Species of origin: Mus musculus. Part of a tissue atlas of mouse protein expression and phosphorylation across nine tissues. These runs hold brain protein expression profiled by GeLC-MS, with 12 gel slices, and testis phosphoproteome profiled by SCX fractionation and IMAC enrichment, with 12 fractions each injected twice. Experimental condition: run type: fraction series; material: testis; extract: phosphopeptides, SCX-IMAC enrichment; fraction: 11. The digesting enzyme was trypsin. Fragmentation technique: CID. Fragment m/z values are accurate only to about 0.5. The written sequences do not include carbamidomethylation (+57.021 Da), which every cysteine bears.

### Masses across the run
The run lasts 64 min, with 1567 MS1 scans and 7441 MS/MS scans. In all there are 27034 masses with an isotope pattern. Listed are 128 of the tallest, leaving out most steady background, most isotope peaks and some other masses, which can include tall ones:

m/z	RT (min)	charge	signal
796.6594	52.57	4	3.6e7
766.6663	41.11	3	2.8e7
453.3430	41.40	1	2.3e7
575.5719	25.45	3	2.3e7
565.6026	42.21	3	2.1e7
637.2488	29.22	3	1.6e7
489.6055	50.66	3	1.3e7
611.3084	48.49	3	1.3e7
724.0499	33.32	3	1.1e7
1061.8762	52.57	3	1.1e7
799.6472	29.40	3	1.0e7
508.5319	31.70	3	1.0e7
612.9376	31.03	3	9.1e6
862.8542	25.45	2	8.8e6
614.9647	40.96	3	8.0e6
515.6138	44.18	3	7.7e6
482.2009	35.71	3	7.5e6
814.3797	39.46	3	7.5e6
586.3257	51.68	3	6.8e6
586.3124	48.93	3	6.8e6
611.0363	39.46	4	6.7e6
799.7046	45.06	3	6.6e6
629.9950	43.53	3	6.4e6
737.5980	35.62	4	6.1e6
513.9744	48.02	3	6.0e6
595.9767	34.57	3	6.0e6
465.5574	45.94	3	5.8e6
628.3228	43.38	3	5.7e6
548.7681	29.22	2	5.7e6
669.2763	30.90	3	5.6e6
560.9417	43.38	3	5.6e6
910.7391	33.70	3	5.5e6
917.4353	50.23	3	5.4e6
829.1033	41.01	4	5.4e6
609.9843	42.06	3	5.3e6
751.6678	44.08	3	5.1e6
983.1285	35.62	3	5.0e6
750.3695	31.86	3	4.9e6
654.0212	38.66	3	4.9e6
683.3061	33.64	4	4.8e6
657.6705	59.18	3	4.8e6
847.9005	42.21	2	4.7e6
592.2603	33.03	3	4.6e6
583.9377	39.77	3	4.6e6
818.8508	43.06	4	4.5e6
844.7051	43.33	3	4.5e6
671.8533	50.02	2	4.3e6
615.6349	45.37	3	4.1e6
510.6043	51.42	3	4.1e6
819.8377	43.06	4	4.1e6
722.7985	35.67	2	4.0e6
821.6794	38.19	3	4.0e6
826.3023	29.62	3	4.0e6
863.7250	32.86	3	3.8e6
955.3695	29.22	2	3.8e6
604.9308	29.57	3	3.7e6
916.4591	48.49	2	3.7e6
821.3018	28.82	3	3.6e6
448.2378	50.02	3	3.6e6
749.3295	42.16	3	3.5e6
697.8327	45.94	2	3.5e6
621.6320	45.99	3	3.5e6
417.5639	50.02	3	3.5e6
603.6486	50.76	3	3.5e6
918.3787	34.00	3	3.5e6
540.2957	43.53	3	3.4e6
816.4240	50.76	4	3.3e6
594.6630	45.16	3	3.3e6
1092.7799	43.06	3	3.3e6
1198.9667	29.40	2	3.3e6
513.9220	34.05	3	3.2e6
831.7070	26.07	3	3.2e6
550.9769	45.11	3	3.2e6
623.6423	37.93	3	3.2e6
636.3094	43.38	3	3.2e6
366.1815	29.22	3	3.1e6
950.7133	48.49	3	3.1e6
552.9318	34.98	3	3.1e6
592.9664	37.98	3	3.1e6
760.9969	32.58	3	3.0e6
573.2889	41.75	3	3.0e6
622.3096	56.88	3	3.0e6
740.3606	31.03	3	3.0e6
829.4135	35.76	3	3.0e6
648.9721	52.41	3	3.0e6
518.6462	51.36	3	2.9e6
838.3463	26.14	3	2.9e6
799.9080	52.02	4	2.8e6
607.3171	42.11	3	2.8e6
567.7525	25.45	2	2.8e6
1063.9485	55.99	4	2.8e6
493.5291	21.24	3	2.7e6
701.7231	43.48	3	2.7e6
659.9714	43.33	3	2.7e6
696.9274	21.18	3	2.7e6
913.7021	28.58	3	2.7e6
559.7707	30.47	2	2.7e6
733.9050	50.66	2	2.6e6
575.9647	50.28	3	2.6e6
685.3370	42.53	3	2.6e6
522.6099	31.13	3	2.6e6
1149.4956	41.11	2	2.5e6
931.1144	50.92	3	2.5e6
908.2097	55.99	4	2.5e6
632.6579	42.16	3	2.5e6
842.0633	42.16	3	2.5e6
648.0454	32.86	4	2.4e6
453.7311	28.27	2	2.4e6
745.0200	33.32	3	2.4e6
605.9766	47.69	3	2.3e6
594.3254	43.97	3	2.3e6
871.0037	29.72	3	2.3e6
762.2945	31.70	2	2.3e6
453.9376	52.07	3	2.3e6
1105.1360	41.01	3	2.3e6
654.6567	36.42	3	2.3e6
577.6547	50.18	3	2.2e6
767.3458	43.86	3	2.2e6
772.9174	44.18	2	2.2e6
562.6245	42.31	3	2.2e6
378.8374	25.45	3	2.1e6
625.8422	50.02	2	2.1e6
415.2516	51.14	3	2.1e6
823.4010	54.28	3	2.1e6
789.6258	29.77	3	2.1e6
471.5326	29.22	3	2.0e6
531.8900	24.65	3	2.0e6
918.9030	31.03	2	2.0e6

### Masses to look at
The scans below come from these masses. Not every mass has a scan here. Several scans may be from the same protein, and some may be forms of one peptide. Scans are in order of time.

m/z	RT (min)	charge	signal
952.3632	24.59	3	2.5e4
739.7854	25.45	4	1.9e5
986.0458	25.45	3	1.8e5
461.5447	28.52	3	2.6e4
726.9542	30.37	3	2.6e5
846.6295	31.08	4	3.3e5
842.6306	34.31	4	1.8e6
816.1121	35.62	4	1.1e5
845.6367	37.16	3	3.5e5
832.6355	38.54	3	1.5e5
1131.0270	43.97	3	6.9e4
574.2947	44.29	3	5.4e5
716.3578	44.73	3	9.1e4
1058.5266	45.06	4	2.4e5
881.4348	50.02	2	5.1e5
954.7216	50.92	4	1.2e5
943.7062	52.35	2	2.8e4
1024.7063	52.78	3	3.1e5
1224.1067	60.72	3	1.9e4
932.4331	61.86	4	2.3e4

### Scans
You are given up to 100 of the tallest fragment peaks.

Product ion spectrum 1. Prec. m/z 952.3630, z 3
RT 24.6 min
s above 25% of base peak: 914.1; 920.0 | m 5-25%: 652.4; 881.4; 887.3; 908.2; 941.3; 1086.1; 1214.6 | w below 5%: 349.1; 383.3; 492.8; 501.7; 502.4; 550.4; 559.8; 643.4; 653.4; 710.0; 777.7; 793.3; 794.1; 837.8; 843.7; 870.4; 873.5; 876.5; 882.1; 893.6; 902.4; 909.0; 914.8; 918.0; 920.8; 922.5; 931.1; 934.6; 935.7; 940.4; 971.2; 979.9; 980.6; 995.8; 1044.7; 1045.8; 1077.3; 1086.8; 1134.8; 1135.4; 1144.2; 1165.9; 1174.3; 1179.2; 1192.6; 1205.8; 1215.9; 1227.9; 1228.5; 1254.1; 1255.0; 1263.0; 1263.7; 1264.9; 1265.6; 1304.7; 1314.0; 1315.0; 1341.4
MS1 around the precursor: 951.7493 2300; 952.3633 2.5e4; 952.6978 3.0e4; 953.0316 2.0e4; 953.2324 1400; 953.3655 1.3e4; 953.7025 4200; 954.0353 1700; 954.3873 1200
Ions assigned:
| m/z | ion |
|---|---|
| 501.7 | y10 2+ |
| 652.4 | y13 2+ |
| 793.3 | y15 2+ |
| 922.5 | y17 2+ |
| 1192.6 | y21 2+ |
| 1227.9 | y22 2+ |
| 1263.7 | y23 2+ |
| 1314.0 | y24 2+ |
| 643.4 | y13-H2O 2+ |
| 931.1 | y18-H3PO4 2+ |
| 1086.1 | y20-H3PO4 2+ |
| 1179.2 | y22-H3PO4 2+ |
| 920.0 | prec-H3PO4 3+ |
Possible sequences:
1. NNTAADT(ph)EDEES(ph)DGEDRGGGTSGVRR, 55%
2. NNTAADT(ph)EDEESDGEDRGGGTS(ph)GVRR, 25%
3. NNTAADT(ph)EDEESDGEDRGGGT(ph)SGVRR, 10%

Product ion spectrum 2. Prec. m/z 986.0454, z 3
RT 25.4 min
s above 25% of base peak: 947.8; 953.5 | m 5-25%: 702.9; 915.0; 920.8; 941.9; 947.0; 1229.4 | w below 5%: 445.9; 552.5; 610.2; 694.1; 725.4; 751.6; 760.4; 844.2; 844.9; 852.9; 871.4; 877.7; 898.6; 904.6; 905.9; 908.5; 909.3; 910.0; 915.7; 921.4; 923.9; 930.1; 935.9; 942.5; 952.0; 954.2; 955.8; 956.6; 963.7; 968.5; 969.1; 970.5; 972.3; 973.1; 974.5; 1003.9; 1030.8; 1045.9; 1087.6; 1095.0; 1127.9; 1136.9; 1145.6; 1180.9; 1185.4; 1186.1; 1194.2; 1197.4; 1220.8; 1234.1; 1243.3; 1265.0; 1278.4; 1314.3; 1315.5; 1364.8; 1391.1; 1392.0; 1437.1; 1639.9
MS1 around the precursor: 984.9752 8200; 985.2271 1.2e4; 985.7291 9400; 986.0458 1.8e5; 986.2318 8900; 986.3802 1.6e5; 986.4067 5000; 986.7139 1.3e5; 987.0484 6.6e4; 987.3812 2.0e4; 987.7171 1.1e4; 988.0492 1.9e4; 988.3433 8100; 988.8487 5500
Ions assigned:
| m/z | ion |
|---|---|
| 552.5 | y11 2+ |
| 702.9 | y14 2+ |
| 844.2 | y16 2+ |
| 908.5 | y17 2+ |
| 1278.4 | y23 2+ |
| 1314.3 | y24 2+ |
| 923.9 | y18-H3PO4 2+ |
| 1194.2 | y22-H3PO4 2+ |
| 1229.4 | y23-H3PO4 2+ |
| 956.6 | b17-H3PO4 2+ |
| 947.8 | y10 or y26 3+ |
| 953.5 | prec-H3PO4 3+ |
Possible sequences:
1. NNTAADT(ph)EDEES(ph)DGEDRGGGTSGSLRR, 95%

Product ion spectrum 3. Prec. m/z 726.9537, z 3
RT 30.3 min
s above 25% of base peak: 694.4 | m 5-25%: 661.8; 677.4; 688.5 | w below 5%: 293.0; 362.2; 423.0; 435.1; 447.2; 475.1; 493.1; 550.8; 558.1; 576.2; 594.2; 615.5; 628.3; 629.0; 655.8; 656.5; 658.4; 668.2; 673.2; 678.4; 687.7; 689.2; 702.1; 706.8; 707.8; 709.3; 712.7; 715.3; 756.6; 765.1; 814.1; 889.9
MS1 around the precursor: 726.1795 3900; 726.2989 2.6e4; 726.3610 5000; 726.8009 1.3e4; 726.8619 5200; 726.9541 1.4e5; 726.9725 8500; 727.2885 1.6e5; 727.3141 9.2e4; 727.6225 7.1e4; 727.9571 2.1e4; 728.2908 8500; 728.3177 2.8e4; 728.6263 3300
Ions assigned:
| m/z | ion |
|---|---|
| 658.4 | y5 |
| 615.5 | y9 2+ |
| 673.2 | y10 2+ |
| 756.6 | y11 2+ |
| 712.7 | b12-H3PO4 2+ |
| 694.4 | prec-H3PO4 3+ |
Possible sequences:
1. GRTAS(ph)DS(ph)DEQQWPEEKR, 50%
2. GRT(ph)ASDS(ph)DEQQWPEEKR, 40%
3. GRT(ph)AS(ph)DSDEQQWPEEKR, 5%

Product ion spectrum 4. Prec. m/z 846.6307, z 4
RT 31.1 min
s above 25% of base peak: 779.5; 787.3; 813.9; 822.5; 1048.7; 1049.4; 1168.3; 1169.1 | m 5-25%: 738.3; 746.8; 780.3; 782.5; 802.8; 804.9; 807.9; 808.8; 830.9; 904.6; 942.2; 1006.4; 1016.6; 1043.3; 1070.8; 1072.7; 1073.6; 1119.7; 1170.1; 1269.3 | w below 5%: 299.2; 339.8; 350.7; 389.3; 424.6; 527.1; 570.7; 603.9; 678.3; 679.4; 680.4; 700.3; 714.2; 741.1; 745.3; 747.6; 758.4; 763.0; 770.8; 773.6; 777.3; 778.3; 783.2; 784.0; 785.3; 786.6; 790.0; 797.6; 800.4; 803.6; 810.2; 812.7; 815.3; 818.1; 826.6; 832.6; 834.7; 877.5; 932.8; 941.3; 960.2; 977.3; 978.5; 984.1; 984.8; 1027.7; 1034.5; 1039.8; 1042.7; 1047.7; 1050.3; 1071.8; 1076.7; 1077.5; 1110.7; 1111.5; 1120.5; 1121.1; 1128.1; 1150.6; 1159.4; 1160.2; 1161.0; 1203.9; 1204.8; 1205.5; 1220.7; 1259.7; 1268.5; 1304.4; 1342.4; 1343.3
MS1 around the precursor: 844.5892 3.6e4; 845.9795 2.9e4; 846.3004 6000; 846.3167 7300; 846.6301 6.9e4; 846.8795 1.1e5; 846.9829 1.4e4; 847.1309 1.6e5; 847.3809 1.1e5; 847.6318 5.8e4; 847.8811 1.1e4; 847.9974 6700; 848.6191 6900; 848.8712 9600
Ions assigned:
| m/z | ion |
|---|---|
| 700.3 | y6 |
| 815.3 | y7 |
| 787.3 | y14 2+ |
| 1076.7 | y20 2+ |
| 1168.3 | y22 2+ |
| 779.5 | y22 3+ |
| 1203.9 | y23 2+ |
| 1268.5 | y24 2+ |
| 1016.6 | y29 3+ |
| 1072.7 | y31 3+ |
| 678.3 | b7 |
| 777.3 | b8 |
| 1048.7 | b11 |
| 1119.7 | y22-H3PO4 2+ or y21 2+ |
| 822.5 | prec-H3PO4 4+ |
| 679.4 | b7 M+1 |
| 778.3 | b8 M+1 |
Possible sequences:
1. PAAPPPM(ox)VAEAPSGGT(ph)EPGSEGERAEDSGQRPR, 15%
2. PAAPPPM(ox)VAEAPSGGTEPGS(ph)EGERAEDSGQRPR, 15%
3. P(ox)AAPPPMVAEAPSGGT(ph)EPGSEGERAEDSGQRPR, 15%
4. PAAP(ox)PPMVAEAPSGGT(ph)EPGSEGERAEDSGQRPR, 15%

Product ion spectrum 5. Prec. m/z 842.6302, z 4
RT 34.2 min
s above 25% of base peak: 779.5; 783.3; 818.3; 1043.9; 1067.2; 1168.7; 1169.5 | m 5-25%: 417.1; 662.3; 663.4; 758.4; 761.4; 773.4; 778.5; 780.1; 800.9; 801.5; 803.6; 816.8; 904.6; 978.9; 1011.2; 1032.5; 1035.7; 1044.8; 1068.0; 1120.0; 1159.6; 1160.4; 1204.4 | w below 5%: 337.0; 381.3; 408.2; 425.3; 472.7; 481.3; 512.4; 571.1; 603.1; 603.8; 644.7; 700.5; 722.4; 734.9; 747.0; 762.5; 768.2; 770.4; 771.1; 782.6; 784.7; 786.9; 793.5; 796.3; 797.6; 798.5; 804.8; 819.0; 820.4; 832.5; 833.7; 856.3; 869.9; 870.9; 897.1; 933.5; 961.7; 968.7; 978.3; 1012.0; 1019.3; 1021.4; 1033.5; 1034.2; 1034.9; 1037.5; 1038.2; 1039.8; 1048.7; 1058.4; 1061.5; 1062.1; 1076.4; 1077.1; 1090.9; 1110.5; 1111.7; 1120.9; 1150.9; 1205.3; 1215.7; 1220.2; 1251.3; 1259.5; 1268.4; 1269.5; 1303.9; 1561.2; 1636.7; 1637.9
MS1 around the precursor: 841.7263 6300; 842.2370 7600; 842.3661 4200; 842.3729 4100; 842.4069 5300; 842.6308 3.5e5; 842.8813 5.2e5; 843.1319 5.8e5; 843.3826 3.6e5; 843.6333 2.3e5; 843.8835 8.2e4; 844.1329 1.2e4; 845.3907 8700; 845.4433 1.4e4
Ions assigned:
| m/z | ion |
|---|---|
| 700.5 | y6 |
| 904.6 | y16 2+ |
| 1168.7 | y22 2+ |
| 779.5 | y22 3+ |
| 1204.4 | y23 2+ |
| 1043.9 | y30 3+ |
| 1067.2 | y31 3+ |
| 337.0 | b4 |
| 662.3 | b7 |
| 761.4 | b8 |
| 832.5 | b9 |
| 1032.5 | b11 |
| 778.5 | y14-H3PO4 2+ |
| 773.4 | y22-H2O 3+ |
| 818.3 | prec-H3PO4 4+ |
| 762.5 | b8 M+1 |
| 1033.5 | b11 M+1 |
Possible sequences:
1. PAAPPPMVAEAPSGGTEPGS(ph)EGERAEDSGQRPR, 80%
2. PAAPPPMVAEAPSGGTEPGSEGERAEDS(ph)GQRPR, 20%

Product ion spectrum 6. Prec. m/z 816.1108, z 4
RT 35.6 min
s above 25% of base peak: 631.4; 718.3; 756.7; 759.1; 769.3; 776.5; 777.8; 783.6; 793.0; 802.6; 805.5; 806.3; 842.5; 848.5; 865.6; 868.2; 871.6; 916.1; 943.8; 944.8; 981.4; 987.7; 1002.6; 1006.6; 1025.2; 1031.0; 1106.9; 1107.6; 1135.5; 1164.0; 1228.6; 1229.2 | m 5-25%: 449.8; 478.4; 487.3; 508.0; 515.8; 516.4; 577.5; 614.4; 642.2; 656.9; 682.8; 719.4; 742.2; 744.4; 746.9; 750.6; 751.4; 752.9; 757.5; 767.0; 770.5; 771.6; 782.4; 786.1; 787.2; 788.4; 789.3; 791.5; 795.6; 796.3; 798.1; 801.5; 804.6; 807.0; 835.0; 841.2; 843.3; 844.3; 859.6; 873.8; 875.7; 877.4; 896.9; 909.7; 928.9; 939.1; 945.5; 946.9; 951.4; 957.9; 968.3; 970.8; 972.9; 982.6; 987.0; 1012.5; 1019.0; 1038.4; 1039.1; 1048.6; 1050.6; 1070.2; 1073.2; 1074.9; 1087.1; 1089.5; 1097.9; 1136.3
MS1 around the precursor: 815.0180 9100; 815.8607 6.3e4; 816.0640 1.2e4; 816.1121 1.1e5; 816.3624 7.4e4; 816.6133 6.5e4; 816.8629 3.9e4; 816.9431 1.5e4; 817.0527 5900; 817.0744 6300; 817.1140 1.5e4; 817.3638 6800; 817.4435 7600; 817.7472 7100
Ions assigned:
| m/z | ion |
|---|---|
| 516.4 | y5 |
| 631.4 | y6 |
| 718.3 | y7 |
| 805.5 | y8 |
| 1031.0 | y29 3+ |
| 842.5 | b8 |
| 1106.9 | b20 2+ |
| 1135.5 | b21 2+ |
| 1164.0 | b22 2+ |
| 1228.6 | b23 2+ |
| 848.5 | b24 3+ |
| 916.1 | b26 3+ |
| 987.7 | b28 3+ |
| 577.5 | b12-H3PO4 2+ |
| 719.4 | y7 M+1 |
| 806.3 | y8 M+1 |
| 843.3 | b8 M+1 |
Possible sequences:
1. GLNEEVVTGS(ph)GKNSWKSETEGGESSDSQGPK via the M+1 peak, 35%
2. GLNEEVVTGSGKNSWKS(ph)ETEGGESSDSQGPK via the M+1 peak, 25%
3. GLNEEVVTGSGKNS(ph)WKSETEGGESSDSQGPK via the M+1 peak, 15%
4. GLNEEVVT(ph)GSGKNSWKSETEGGESSDSQGPK via the M+1 peak, 10%

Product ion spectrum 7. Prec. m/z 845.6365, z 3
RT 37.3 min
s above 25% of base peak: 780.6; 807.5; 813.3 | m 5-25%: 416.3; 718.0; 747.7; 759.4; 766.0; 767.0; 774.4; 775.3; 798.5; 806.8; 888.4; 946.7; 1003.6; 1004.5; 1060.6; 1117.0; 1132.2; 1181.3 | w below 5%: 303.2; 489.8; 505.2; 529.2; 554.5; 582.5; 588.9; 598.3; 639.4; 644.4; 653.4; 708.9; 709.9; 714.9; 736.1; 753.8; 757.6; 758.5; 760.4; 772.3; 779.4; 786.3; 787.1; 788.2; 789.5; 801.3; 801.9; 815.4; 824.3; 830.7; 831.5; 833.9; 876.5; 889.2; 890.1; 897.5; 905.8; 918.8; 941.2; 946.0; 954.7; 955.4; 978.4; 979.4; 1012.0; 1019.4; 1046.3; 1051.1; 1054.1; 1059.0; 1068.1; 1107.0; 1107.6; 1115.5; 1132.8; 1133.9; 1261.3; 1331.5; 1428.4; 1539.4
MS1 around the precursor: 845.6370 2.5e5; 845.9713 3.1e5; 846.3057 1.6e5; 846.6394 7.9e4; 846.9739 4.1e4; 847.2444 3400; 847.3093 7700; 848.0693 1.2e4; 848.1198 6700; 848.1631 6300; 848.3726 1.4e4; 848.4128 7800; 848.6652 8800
Ions assigned:
| m/z | ion |
|---|---|
| 303.2 | y2 |
| 416.3 | y3 |
| 529.2 | y4 |
| 644.4 | y5 |
| 759.4 | y6 |
| 888.4 | y7 |
| 1003.6 | y8 |
| 1428.4 | y11 |
| 779.4 | y12 2+ |
| 978.4 | b7 |
| 489.8 | b7 2+ |
| 554.5 | b8 2+ |
| 767.0 | b11 2+ |
| 824.3 | b12 2+ |
| 1060.6 | b16 2+ |
| 1117.0 | b17 2+ |
| 588.9 | b9-H3PO4 2+ |
| 653.4 | b10-H3PO4 2+ |
| 718.0 | b11-H3PO4 2+ |
| 1068.1 | b17-H3PO4 2+ |
| 1132.2 | b18-H3PO4 2+ |
| 813.3 | prec-H3PO4 3+ |
| 760.4 | y6 M+1 |
| 889.2 | y7 M+1 |
| 979.4 | b7 M+1 |
| 1004.5 | y8 M+1 |
Possible sequences:
1. RRTS(ph)S(ph)DDES(ph)EEDEDDLLQR, 55%
2. RRT(ph)S(ph)SDDES(ph)EEDEDDLLQR, 20%
3. RRT(ph)SS(ph)DDES(ph)EEDEDDLLQR, 20%

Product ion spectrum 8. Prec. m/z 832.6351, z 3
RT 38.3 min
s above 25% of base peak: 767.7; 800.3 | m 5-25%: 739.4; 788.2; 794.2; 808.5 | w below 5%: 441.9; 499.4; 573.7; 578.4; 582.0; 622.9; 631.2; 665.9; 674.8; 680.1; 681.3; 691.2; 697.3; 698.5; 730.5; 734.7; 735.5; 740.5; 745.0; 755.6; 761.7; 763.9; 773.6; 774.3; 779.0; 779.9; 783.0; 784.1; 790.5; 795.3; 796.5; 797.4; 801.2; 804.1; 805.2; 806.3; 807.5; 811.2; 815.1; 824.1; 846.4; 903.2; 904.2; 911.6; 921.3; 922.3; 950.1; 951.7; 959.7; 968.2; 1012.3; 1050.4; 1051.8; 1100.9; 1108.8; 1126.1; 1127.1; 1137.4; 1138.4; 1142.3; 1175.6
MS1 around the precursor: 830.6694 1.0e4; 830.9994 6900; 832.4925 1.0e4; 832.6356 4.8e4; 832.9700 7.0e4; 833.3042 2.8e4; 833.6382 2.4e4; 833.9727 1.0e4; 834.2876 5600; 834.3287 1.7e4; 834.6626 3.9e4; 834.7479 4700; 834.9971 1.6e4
Ions assigned:
| m/z | ion |
|---|---|
| 691.2 | y6 |
| 806.3 | y7 |
| 921.3 | y8 |
| 1137.4 | y10 |
| 767.7 | y13 2+ |
| 795.3 | b6 |
| 680.1 | b10 2+ |
| 903.2 | b14 2+ |
| 959.7 | b15 2+ |
| 631.2 | b10-H3PO4 2+ |
| 739.4 | b12-H3PO4 2+ |
| 800.3 | prec-H3PO4 3+ |
| 922.3 | y8 M+1 |
| 1138.4 | y10 M+1 |
Possible sequences:
1. KRVDS(ph)ES(ph)DS(ph)DSEDDINSVMK, 90%

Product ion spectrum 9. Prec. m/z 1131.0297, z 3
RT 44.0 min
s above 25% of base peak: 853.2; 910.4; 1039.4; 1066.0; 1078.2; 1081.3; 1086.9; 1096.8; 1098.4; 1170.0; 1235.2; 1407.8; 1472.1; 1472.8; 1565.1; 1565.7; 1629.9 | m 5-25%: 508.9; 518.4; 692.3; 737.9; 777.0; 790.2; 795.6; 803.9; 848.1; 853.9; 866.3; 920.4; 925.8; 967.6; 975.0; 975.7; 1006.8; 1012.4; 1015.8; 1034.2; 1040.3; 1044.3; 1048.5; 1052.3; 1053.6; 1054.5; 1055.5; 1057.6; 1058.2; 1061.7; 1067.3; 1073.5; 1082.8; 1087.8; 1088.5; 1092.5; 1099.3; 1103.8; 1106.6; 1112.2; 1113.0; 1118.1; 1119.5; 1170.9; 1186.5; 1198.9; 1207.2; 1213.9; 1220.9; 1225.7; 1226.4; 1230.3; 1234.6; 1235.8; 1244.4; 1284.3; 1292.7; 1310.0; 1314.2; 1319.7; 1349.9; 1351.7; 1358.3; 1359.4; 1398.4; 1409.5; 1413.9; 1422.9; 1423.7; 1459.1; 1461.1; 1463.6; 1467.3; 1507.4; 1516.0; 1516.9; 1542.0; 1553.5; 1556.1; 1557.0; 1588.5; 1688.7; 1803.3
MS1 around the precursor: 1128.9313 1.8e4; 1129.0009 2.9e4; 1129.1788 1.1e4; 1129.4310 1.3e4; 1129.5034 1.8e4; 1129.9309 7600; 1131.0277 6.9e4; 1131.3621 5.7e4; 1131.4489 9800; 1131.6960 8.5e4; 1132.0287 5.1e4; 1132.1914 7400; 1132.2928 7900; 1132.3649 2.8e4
Ions assigned:
| m/z | ion |
|---|---|
| 1052.3 | y8 |
| 1588.5 | y25 2+ |
| 1230.3 | b10 |
| 1359.4 | b11 |
| 737.9 | b12 2+ |
| 795.6 | b13 2+ |
| 910.4 | b15 2+ |
| 975.0 | b16 2+ |
| 1039.4 | b17 2+ |
| 1096.8 | b18 2+ |
| 1170.0 | b19 2+ |
| 1235.2 | b20 2+ |
| 1292.7 | b21 2+ |
| 1349.9 | b22 2+ |
| 1407.8 | b23 2+ |
| 1472.1 | b24 2+ |
| 1565.1 | b25 2+ |
| 1629.9 | b26 2+ |
| 1086.9 | b26 3+ |
| 790.2 | y6-H2O |
| 803.9 | b14-H3PO4 2+ |
| 925.8 | b16-H3PO4 2+ |
| 1398.4 | b23-H2O 2+ |
| 1422.9 | b24-H3PO4 2+ |
| 1516.0 | b25-H3PO4 2+ |
| 1556.1 | b25-H2O 2+ |
| 853.2 | b14 2+ or b7-H2O |
| 1098.4 | prec-H3PO4 3+ |
Possible sequences:
1. SKAIHS(ph)S(ph)DEDEDDDDEEDFEDDDEWED, 45%
2. S(ph)KAIHS(ph)SDEDEDDDDEEDFEDDDEWED, 25%
3. S(ph)KAIHSS(ph)DEDEDDDDEEDFEDDDEWED, 25%

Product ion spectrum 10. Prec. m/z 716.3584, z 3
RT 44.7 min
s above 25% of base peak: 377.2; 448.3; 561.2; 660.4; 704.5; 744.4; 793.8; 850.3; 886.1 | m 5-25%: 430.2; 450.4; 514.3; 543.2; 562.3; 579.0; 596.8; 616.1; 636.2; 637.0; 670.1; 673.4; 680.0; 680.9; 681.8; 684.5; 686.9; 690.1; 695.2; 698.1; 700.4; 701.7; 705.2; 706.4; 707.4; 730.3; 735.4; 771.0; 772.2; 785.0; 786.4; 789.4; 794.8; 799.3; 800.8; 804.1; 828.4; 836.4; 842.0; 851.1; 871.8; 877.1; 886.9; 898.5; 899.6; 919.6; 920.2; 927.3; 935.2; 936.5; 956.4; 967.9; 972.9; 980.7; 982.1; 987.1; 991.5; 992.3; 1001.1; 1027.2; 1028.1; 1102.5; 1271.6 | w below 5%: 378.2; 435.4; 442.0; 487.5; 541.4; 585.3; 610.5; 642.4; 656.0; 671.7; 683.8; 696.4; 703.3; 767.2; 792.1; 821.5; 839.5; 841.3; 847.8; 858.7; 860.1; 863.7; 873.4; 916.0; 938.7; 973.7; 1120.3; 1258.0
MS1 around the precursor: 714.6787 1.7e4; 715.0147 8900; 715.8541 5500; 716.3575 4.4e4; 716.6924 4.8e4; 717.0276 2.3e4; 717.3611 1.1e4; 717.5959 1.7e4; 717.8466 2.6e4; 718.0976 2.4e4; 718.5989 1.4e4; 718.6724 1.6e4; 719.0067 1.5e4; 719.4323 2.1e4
Ions assigned:
| m/z | ion |
|---|---|
| 377.2 | y3 |
| 448.3 | y4 |
| 660.4 | y6 |
| 789.4 | y7 |
| 991.5 | y9 |
| 982.1 | y17 2+ |
| 541.4 | b5 |
| 898.5 | b8 |
| 514.3 | b9 2+ |
| 579.0 | b10 2+ |
| 1271.6 | b11 |
| 636.2 | b11 2+ |
| 680.0 | b12 2+ |
| 744.4 | b13 2+ |
| 793.8 | b14 2+ |
| 850.3 | b15 2+ |
| 886.1 | b16 2+ |
| 936.5 | b17 2+ |
| 1001.1 | b18 2+ |
| 430.2 | y4-H2O |
| 543.2 | y5-H2O |
| 735.4 | b13-H2O 2+ |
| 785.0 | b14-H2O 2+ |
| 877.1 | b16-H2O 2+ |
| 561.2 | y5 or y10 2+ |
| 378.2 | y3 M+1 |
| 899.6 | b8 M+1 |
Possible sequences:
1. ALEKVEEVEEDSEVLATEK, 99%

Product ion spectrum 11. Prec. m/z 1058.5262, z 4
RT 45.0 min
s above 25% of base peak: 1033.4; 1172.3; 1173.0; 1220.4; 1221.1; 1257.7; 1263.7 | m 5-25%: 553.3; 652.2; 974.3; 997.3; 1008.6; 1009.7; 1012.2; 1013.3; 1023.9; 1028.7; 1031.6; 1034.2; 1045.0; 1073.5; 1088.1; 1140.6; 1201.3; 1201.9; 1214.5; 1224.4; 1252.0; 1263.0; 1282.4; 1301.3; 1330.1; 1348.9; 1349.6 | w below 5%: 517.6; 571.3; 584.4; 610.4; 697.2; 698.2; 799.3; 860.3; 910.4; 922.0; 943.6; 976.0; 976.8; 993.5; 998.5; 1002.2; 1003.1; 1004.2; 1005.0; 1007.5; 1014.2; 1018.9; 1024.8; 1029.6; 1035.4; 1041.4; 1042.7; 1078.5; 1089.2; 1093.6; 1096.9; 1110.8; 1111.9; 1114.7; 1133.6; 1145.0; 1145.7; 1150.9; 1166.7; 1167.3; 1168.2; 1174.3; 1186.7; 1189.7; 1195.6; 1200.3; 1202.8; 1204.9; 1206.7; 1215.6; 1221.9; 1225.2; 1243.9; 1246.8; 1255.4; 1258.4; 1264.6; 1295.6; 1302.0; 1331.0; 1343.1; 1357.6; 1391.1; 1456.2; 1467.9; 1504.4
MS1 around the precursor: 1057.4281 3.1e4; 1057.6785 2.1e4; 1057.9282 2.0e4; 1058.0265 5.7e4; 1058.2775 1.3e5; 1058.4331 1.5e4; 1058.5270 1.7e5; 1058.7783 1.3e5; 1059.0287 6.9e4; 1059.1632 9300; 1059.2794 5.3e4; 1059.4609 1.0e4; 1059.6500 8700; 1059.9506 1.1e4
Ions assigned:
| m/z | ion |
|---|---|
| 1088.1 | y20 2+ |
| 1172.3 | y32 3+ |
| 1220.4 | y34 3+ |
| 1263.7 | y35 3+ |
| 1348.9 | y38 3+ |
| 1012.2 | b11 |
| 1201.3 | y33 3+ or y11 |
| 1224.4 | b13 or y22 2+ |
| 1013.3 | b11 M+1 |
Possible sequences:
1. ALGSLEGSPSLPDQDKADCIEVQVQSSDTPVTQTTEAVKK via the M+2 peak, 90%

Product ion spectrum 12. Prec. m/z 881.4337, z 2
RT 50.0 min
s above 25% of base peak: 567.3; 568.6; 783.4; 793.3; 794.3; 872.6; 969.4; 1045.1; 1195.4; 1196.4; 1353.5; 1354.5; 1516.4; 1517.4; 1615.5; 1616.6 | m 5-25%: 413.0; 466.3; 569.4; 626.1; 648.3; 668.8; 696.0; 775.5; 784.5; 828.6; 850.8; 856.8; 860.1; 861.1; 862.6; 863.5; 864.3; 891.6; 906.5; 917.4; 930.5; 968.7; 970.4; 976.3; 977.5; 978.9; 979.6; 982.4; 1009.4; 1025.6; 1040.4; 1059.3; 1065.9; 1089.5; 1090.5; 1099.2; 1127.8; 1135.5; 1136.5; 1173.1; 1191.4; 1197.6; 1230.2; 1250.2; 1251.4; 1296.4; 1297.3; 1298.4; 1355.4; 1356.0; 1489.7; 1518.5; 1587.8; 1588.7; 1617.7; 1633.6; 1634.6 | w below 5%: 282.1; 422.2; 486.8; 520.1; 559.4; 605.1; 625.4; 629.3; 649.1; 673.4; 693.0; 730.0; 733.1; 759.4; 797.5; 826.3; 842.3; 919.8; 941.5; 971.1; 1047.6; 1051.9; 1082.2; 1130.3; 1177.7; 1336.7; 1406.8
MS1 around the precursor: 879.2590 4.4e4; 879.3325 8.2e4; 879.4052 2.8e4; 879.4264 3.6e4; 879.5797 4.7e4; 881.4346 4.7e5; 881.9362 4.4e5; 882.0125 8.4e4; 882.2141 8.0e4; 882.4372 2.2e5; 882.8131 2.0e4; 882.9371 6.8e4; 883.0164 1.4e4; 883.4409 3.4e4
Ions assigned:
| m/z | ion |
|---|---|
| 466.3 | y4 |
| 567.3 | y5 |
| 793.3 | y7 |
| 1135.5 | y9 |
| 568.6 | y9 2+ |
| 282.1 | b3 |
| 413.0 | b4 |
| 783.4 | b7 |
| 969.4 | b8 |
| 1195.4 | b10 |
| 1296.4 | b11 |
| 1353.5 | b12 |
| 1516.4 | b13 |
| 1615.5 | b14 |
| 872.6 | prec-H2O 2+ |
| 784.5 | b7 M+1 |
| 970.4 | b8 M+1 |
| 1136.5 | y9 M+1 |
| 1196.4 | b10 M+1 |
| 1517.4 | b13 M+1 |
| 1616.6 | b14 M+1 |
Possible sequences:
1. (pyro)-QVAMVDRWPETGYVK, 99%

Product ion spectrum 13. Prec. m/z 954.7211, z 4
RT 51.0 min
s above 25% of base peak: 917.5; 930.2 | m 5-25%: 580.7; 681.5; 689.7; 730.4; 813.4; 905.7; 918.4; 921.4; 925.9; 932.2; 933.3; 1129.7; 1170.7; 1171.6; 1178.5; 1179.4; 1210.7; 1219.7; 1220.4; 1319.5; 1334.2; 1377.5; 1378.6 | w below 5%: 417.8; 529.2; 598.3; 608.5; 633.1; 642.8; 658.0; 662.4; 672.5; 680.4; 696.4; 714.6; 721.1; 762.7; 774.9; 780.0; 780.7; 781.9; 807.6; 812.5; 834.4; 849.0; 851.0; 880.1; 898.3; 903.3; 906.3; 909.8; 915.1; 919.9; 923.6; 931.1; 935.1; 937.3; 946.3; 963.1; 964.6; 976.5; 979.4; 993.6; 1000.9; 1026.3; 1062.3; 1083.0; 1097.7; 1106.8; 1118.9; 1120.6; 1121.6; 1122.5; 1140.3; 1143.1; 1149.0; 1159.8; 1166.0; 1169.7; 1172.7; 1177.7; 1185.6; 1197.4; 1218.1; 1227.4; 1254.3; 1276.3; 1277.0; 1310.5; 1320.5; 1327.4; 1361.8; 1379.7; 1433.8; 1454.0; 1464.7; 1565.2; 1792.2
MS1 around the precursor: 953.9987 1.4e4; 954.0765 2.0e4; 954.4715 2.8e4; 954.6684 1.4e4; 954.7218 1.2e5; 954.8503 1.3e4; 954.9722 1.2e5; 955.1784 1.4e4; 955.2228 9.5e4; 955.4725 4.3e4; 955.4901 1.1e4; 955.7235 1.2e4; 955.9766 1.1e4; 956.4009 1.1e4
Ions assigned:
| m/z | ion |
|---|---|
| 529.2 | y4 |
| 696.4 | y5 |
| 730.4 | y12 2+ |
| 1219.7 | y20 2+ |
| 813.4 | y20 3+ |
| 834.4 | b8 |
| 1177.7 | b11 |
| 993.6 | b18 2+ |
| 598.3 | y5-H3PO4 |
| 1361.8 | y12-H3PO4 |
| 1170.7 | y20-H3PO4 2+ |
| 1454.0 | b27-H3PO4 2+ |
| 930.2 | prec-H3PO4 4+ |
Possible sequences:
1. GSRPPLILQSQSLPCSS(ph)PRDVPPDILLDS(ph)PERK via the M+1 peak, 60%
2. GSRPPLILQSQSLPCS(ph)SPRDVPPDILLDS(ph)PERK via the M+1 peak, 20%
3. GSRPPLILQSQS(ph)LPCSSPRDVPPDILLDS(ph)PERK via the M+1 peak, 20%

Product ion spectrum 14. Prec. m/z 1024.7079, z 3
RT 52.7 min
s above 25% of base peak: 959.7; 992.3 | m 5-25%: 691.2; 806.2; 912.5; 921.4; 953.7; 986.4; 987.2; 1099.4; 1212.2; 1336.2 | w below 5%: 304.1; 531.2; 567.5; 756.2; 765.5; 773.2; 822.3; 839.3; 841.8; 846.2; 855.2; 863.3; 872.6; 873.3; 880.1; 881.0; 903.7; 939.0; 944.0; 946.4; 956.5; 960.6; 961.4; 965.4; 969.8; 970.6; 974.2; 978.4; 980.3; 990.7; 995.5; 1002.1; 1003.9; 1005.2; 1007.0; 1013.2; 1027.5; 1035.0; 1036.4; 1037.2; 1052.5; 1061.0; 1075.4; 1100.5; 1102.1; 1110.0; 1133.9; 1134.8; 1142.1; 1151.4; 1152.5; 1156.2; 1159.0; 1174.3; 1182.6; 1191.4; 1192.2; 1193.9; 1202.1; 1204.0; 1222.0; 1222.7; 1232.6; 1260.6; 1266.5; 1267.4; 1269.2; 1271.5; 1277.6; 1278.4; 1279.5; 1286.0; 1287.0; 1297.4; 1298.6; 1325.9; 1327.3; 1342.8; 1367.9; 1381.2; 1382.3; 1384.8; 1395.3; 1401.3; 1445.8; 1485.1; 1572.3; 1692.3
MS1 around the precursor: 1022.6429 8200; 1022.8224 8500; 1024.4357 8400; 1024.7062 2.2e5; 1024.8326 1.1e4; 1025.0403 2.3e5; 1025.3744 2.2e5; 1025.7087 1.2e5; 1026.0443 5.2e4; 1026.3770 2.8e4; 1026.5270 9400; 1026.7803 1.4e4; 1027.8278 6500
Ions assigned:
| m/z | ion |
|---|---|
| 531.2 | y4 |
| 691.2 | y5 |
| 806.2 | y6 |
| 921.4 | y7 |
| 1151.4 | y9 |
| 839.3 | y13 2+ |
| 756.2 | b6 |
| 986.4 | b8 |
| 1099.4 | b9 |
| 846.2 | b13 2+ |
| 1133.9 | b18 2+ |
| 1110.0 | y18-H3PO4 2+ |
| 912.5 | b15-H3PO4 2+ |
| 969.8 | b16-H3PO4 2+ |
| 1222.7 | b20-H3PO4 2+ |
| 1336.2 | b22-H3PO4 2+ |
| 992.3 | prec-H3PO4 3+ |
| 1100.5 | b9 M+1 |
| 1152.5 | y9 M+1 |
Possible sequences:
1. IKYFGFDDLS(ph)ES(ph)EDDDDDDCQVER, 99%

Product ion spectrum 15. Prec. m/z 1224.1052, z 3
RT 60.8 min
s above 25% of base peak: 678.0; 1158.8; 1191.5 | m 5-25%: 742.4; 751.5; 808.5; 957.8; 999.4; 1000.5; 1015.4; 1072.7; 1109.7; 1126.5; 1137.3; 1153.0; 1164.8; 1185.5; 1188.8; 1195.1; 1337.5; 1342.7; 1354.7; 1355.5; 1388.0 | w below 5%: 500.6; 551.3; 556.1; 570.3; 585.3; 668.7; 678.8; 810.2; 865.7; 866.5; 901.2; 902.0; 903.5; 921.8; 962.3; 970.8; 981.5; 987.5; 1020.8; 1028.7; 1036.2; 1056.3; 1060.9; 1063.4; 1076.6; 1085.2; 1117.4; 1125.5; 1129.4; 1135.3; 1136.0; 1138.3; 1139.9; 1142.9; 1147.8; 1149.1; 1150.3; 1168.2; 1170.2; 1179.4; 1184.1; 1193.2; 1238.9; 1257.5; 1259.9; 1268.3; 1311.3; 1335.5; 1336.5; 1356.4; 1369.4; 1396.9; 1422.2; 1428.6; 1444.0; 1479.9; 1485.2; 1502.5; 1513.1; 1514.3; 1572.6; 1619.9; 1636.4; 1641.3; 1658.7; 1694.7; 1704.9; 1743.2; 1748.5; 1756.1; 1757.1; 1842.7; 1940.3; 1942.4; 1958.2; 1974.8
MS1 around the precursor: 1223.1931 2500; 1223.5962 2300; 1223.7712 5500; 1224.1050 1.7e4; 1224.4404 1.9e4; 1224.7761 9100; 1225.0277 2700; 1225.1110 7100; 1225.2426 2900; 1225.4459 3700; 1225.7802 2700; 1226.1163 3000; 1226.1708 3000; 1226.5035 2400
Ions assigned: nothing assigned
Possible sequences: none found

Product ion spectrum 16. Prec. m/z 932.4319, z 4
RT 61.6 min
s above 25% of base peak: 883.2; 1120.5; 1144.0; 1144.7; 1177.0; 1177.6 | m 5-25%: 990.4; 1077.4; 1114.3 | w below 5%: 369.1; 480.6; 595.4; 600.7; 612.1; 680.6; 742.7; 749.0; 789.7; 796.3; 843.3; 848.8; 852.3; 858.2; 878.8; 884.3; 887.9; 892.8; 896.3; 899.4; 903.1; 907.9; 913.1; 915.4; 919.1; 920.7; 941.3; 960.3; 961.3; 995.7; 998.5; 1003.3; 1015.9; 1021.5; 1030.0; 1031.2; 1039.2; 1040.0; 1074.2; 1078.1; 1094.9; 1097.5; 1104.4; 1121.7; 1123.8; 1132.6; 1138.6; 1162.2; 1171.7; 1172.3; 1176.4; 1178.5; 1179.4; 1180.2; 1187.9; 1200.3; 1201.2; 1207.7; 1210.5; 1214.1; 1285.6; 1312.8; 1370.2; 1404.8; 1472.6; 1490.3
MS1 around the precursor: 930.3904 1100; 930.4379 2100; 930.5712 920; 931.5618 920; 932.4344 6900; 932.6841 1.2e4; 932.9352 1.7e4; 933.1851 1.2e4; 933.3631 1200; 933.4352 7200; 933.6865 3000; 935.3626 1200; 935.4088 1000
Ions assigned: nothing assigned
Possible sequences: no confident match

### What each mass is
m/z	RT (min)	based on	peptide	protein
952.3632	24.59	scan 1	NNTAADT(ph)EDEES(ph)DGEDRGGGTSGVRR (site uncertain)	a variant or close relative of Nipbl
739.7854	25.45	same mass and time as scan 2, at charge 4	NNTAADT(ph)EDEES(ph)DGEDRGGGTSGSLRR	Nipbl
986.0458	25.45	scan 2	NNTAADT(ph)EDEES(ph)DGEDRGGGTSGSLRR	Nipbl
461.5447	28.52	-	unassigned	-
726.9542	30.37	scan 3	GRTAS(ph)DS(ph)DEQQWPEEKR (site uncertain)	Pds5b
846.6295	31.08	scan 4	PAAPPPM(ox)VAEAPSGGT(ph)EPGSEGERAEDSGQRPR (only a guess)	Ybx2, if the peptide is right
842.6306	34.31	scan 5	PAAPPPMVAEAPSGGTEPGS(ph)EGERAEDSGQRPR (site uncertain)	Ybx2
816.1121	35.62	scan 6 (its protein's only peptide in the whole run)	GLNEEVVTGS(ph)GKNSWKSETEGGESSDSQGPK via the M+1 peak (site uncertain)	Ddx4 (rests on one peptide)
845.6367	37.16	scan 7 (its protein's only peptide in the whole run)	RRTS(ph)S(ph)DDES(ph)EEDEDDLLQR (site uncertain)	Utp18 (rests on one peptide)
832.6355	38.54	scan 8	KRVDS(ph)ES(ph)DS(ph)DSEDDINSVMK	Nipbl
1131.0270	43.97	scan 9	SKAIHS(ph)S(ph)DEDEDDDDEEDFEDDDEWED (site uncertain)	Wasl
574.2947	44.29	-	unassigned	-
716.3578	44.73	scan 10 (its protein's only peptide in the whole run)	ALEKVEEVEEDSEVLATEK	Akap12 (rests on one peptide)
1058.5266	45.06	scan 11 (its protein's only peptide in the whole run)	ALGSLEGSPSLPDQDKADCIEVQVQSSDTPVTQTTEAVKK via the M+2 peak	Akap12 (rests on one peptide)
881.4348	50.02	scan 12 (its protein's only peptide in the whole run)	(pyro)-QVAMVDRWPETGYVK	Meig1 (rests on one peptide)
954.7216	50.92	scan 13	GSRPPLILQSQSLPCSS(ph)PRDVPPDILLDS(ph)PERK via the M+1 peak (site uncertain)	Nipbl
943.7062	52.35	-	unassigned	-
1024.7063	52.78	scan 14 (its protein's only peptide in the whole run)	IKYFGFDDLS(ph)ES(ph)EDDDDDDCQVER	Wapl (rests on one peptide)
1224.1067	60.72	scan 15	unassigned	-
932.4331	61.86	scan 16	unassigned	-

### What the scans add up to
- Scans 1, 2, 8 and 13: 4 peptides of Nipped-B-like protein (Nipbl, Q6KCD5) or of its close relatives.
- Scans 10 and 11: 2 peptides of A-kinase anchor protein 12 (Akap12, Q9WTQ5). These scans cover residues 1048-1066 and 1348-1387 of its 1684 residues.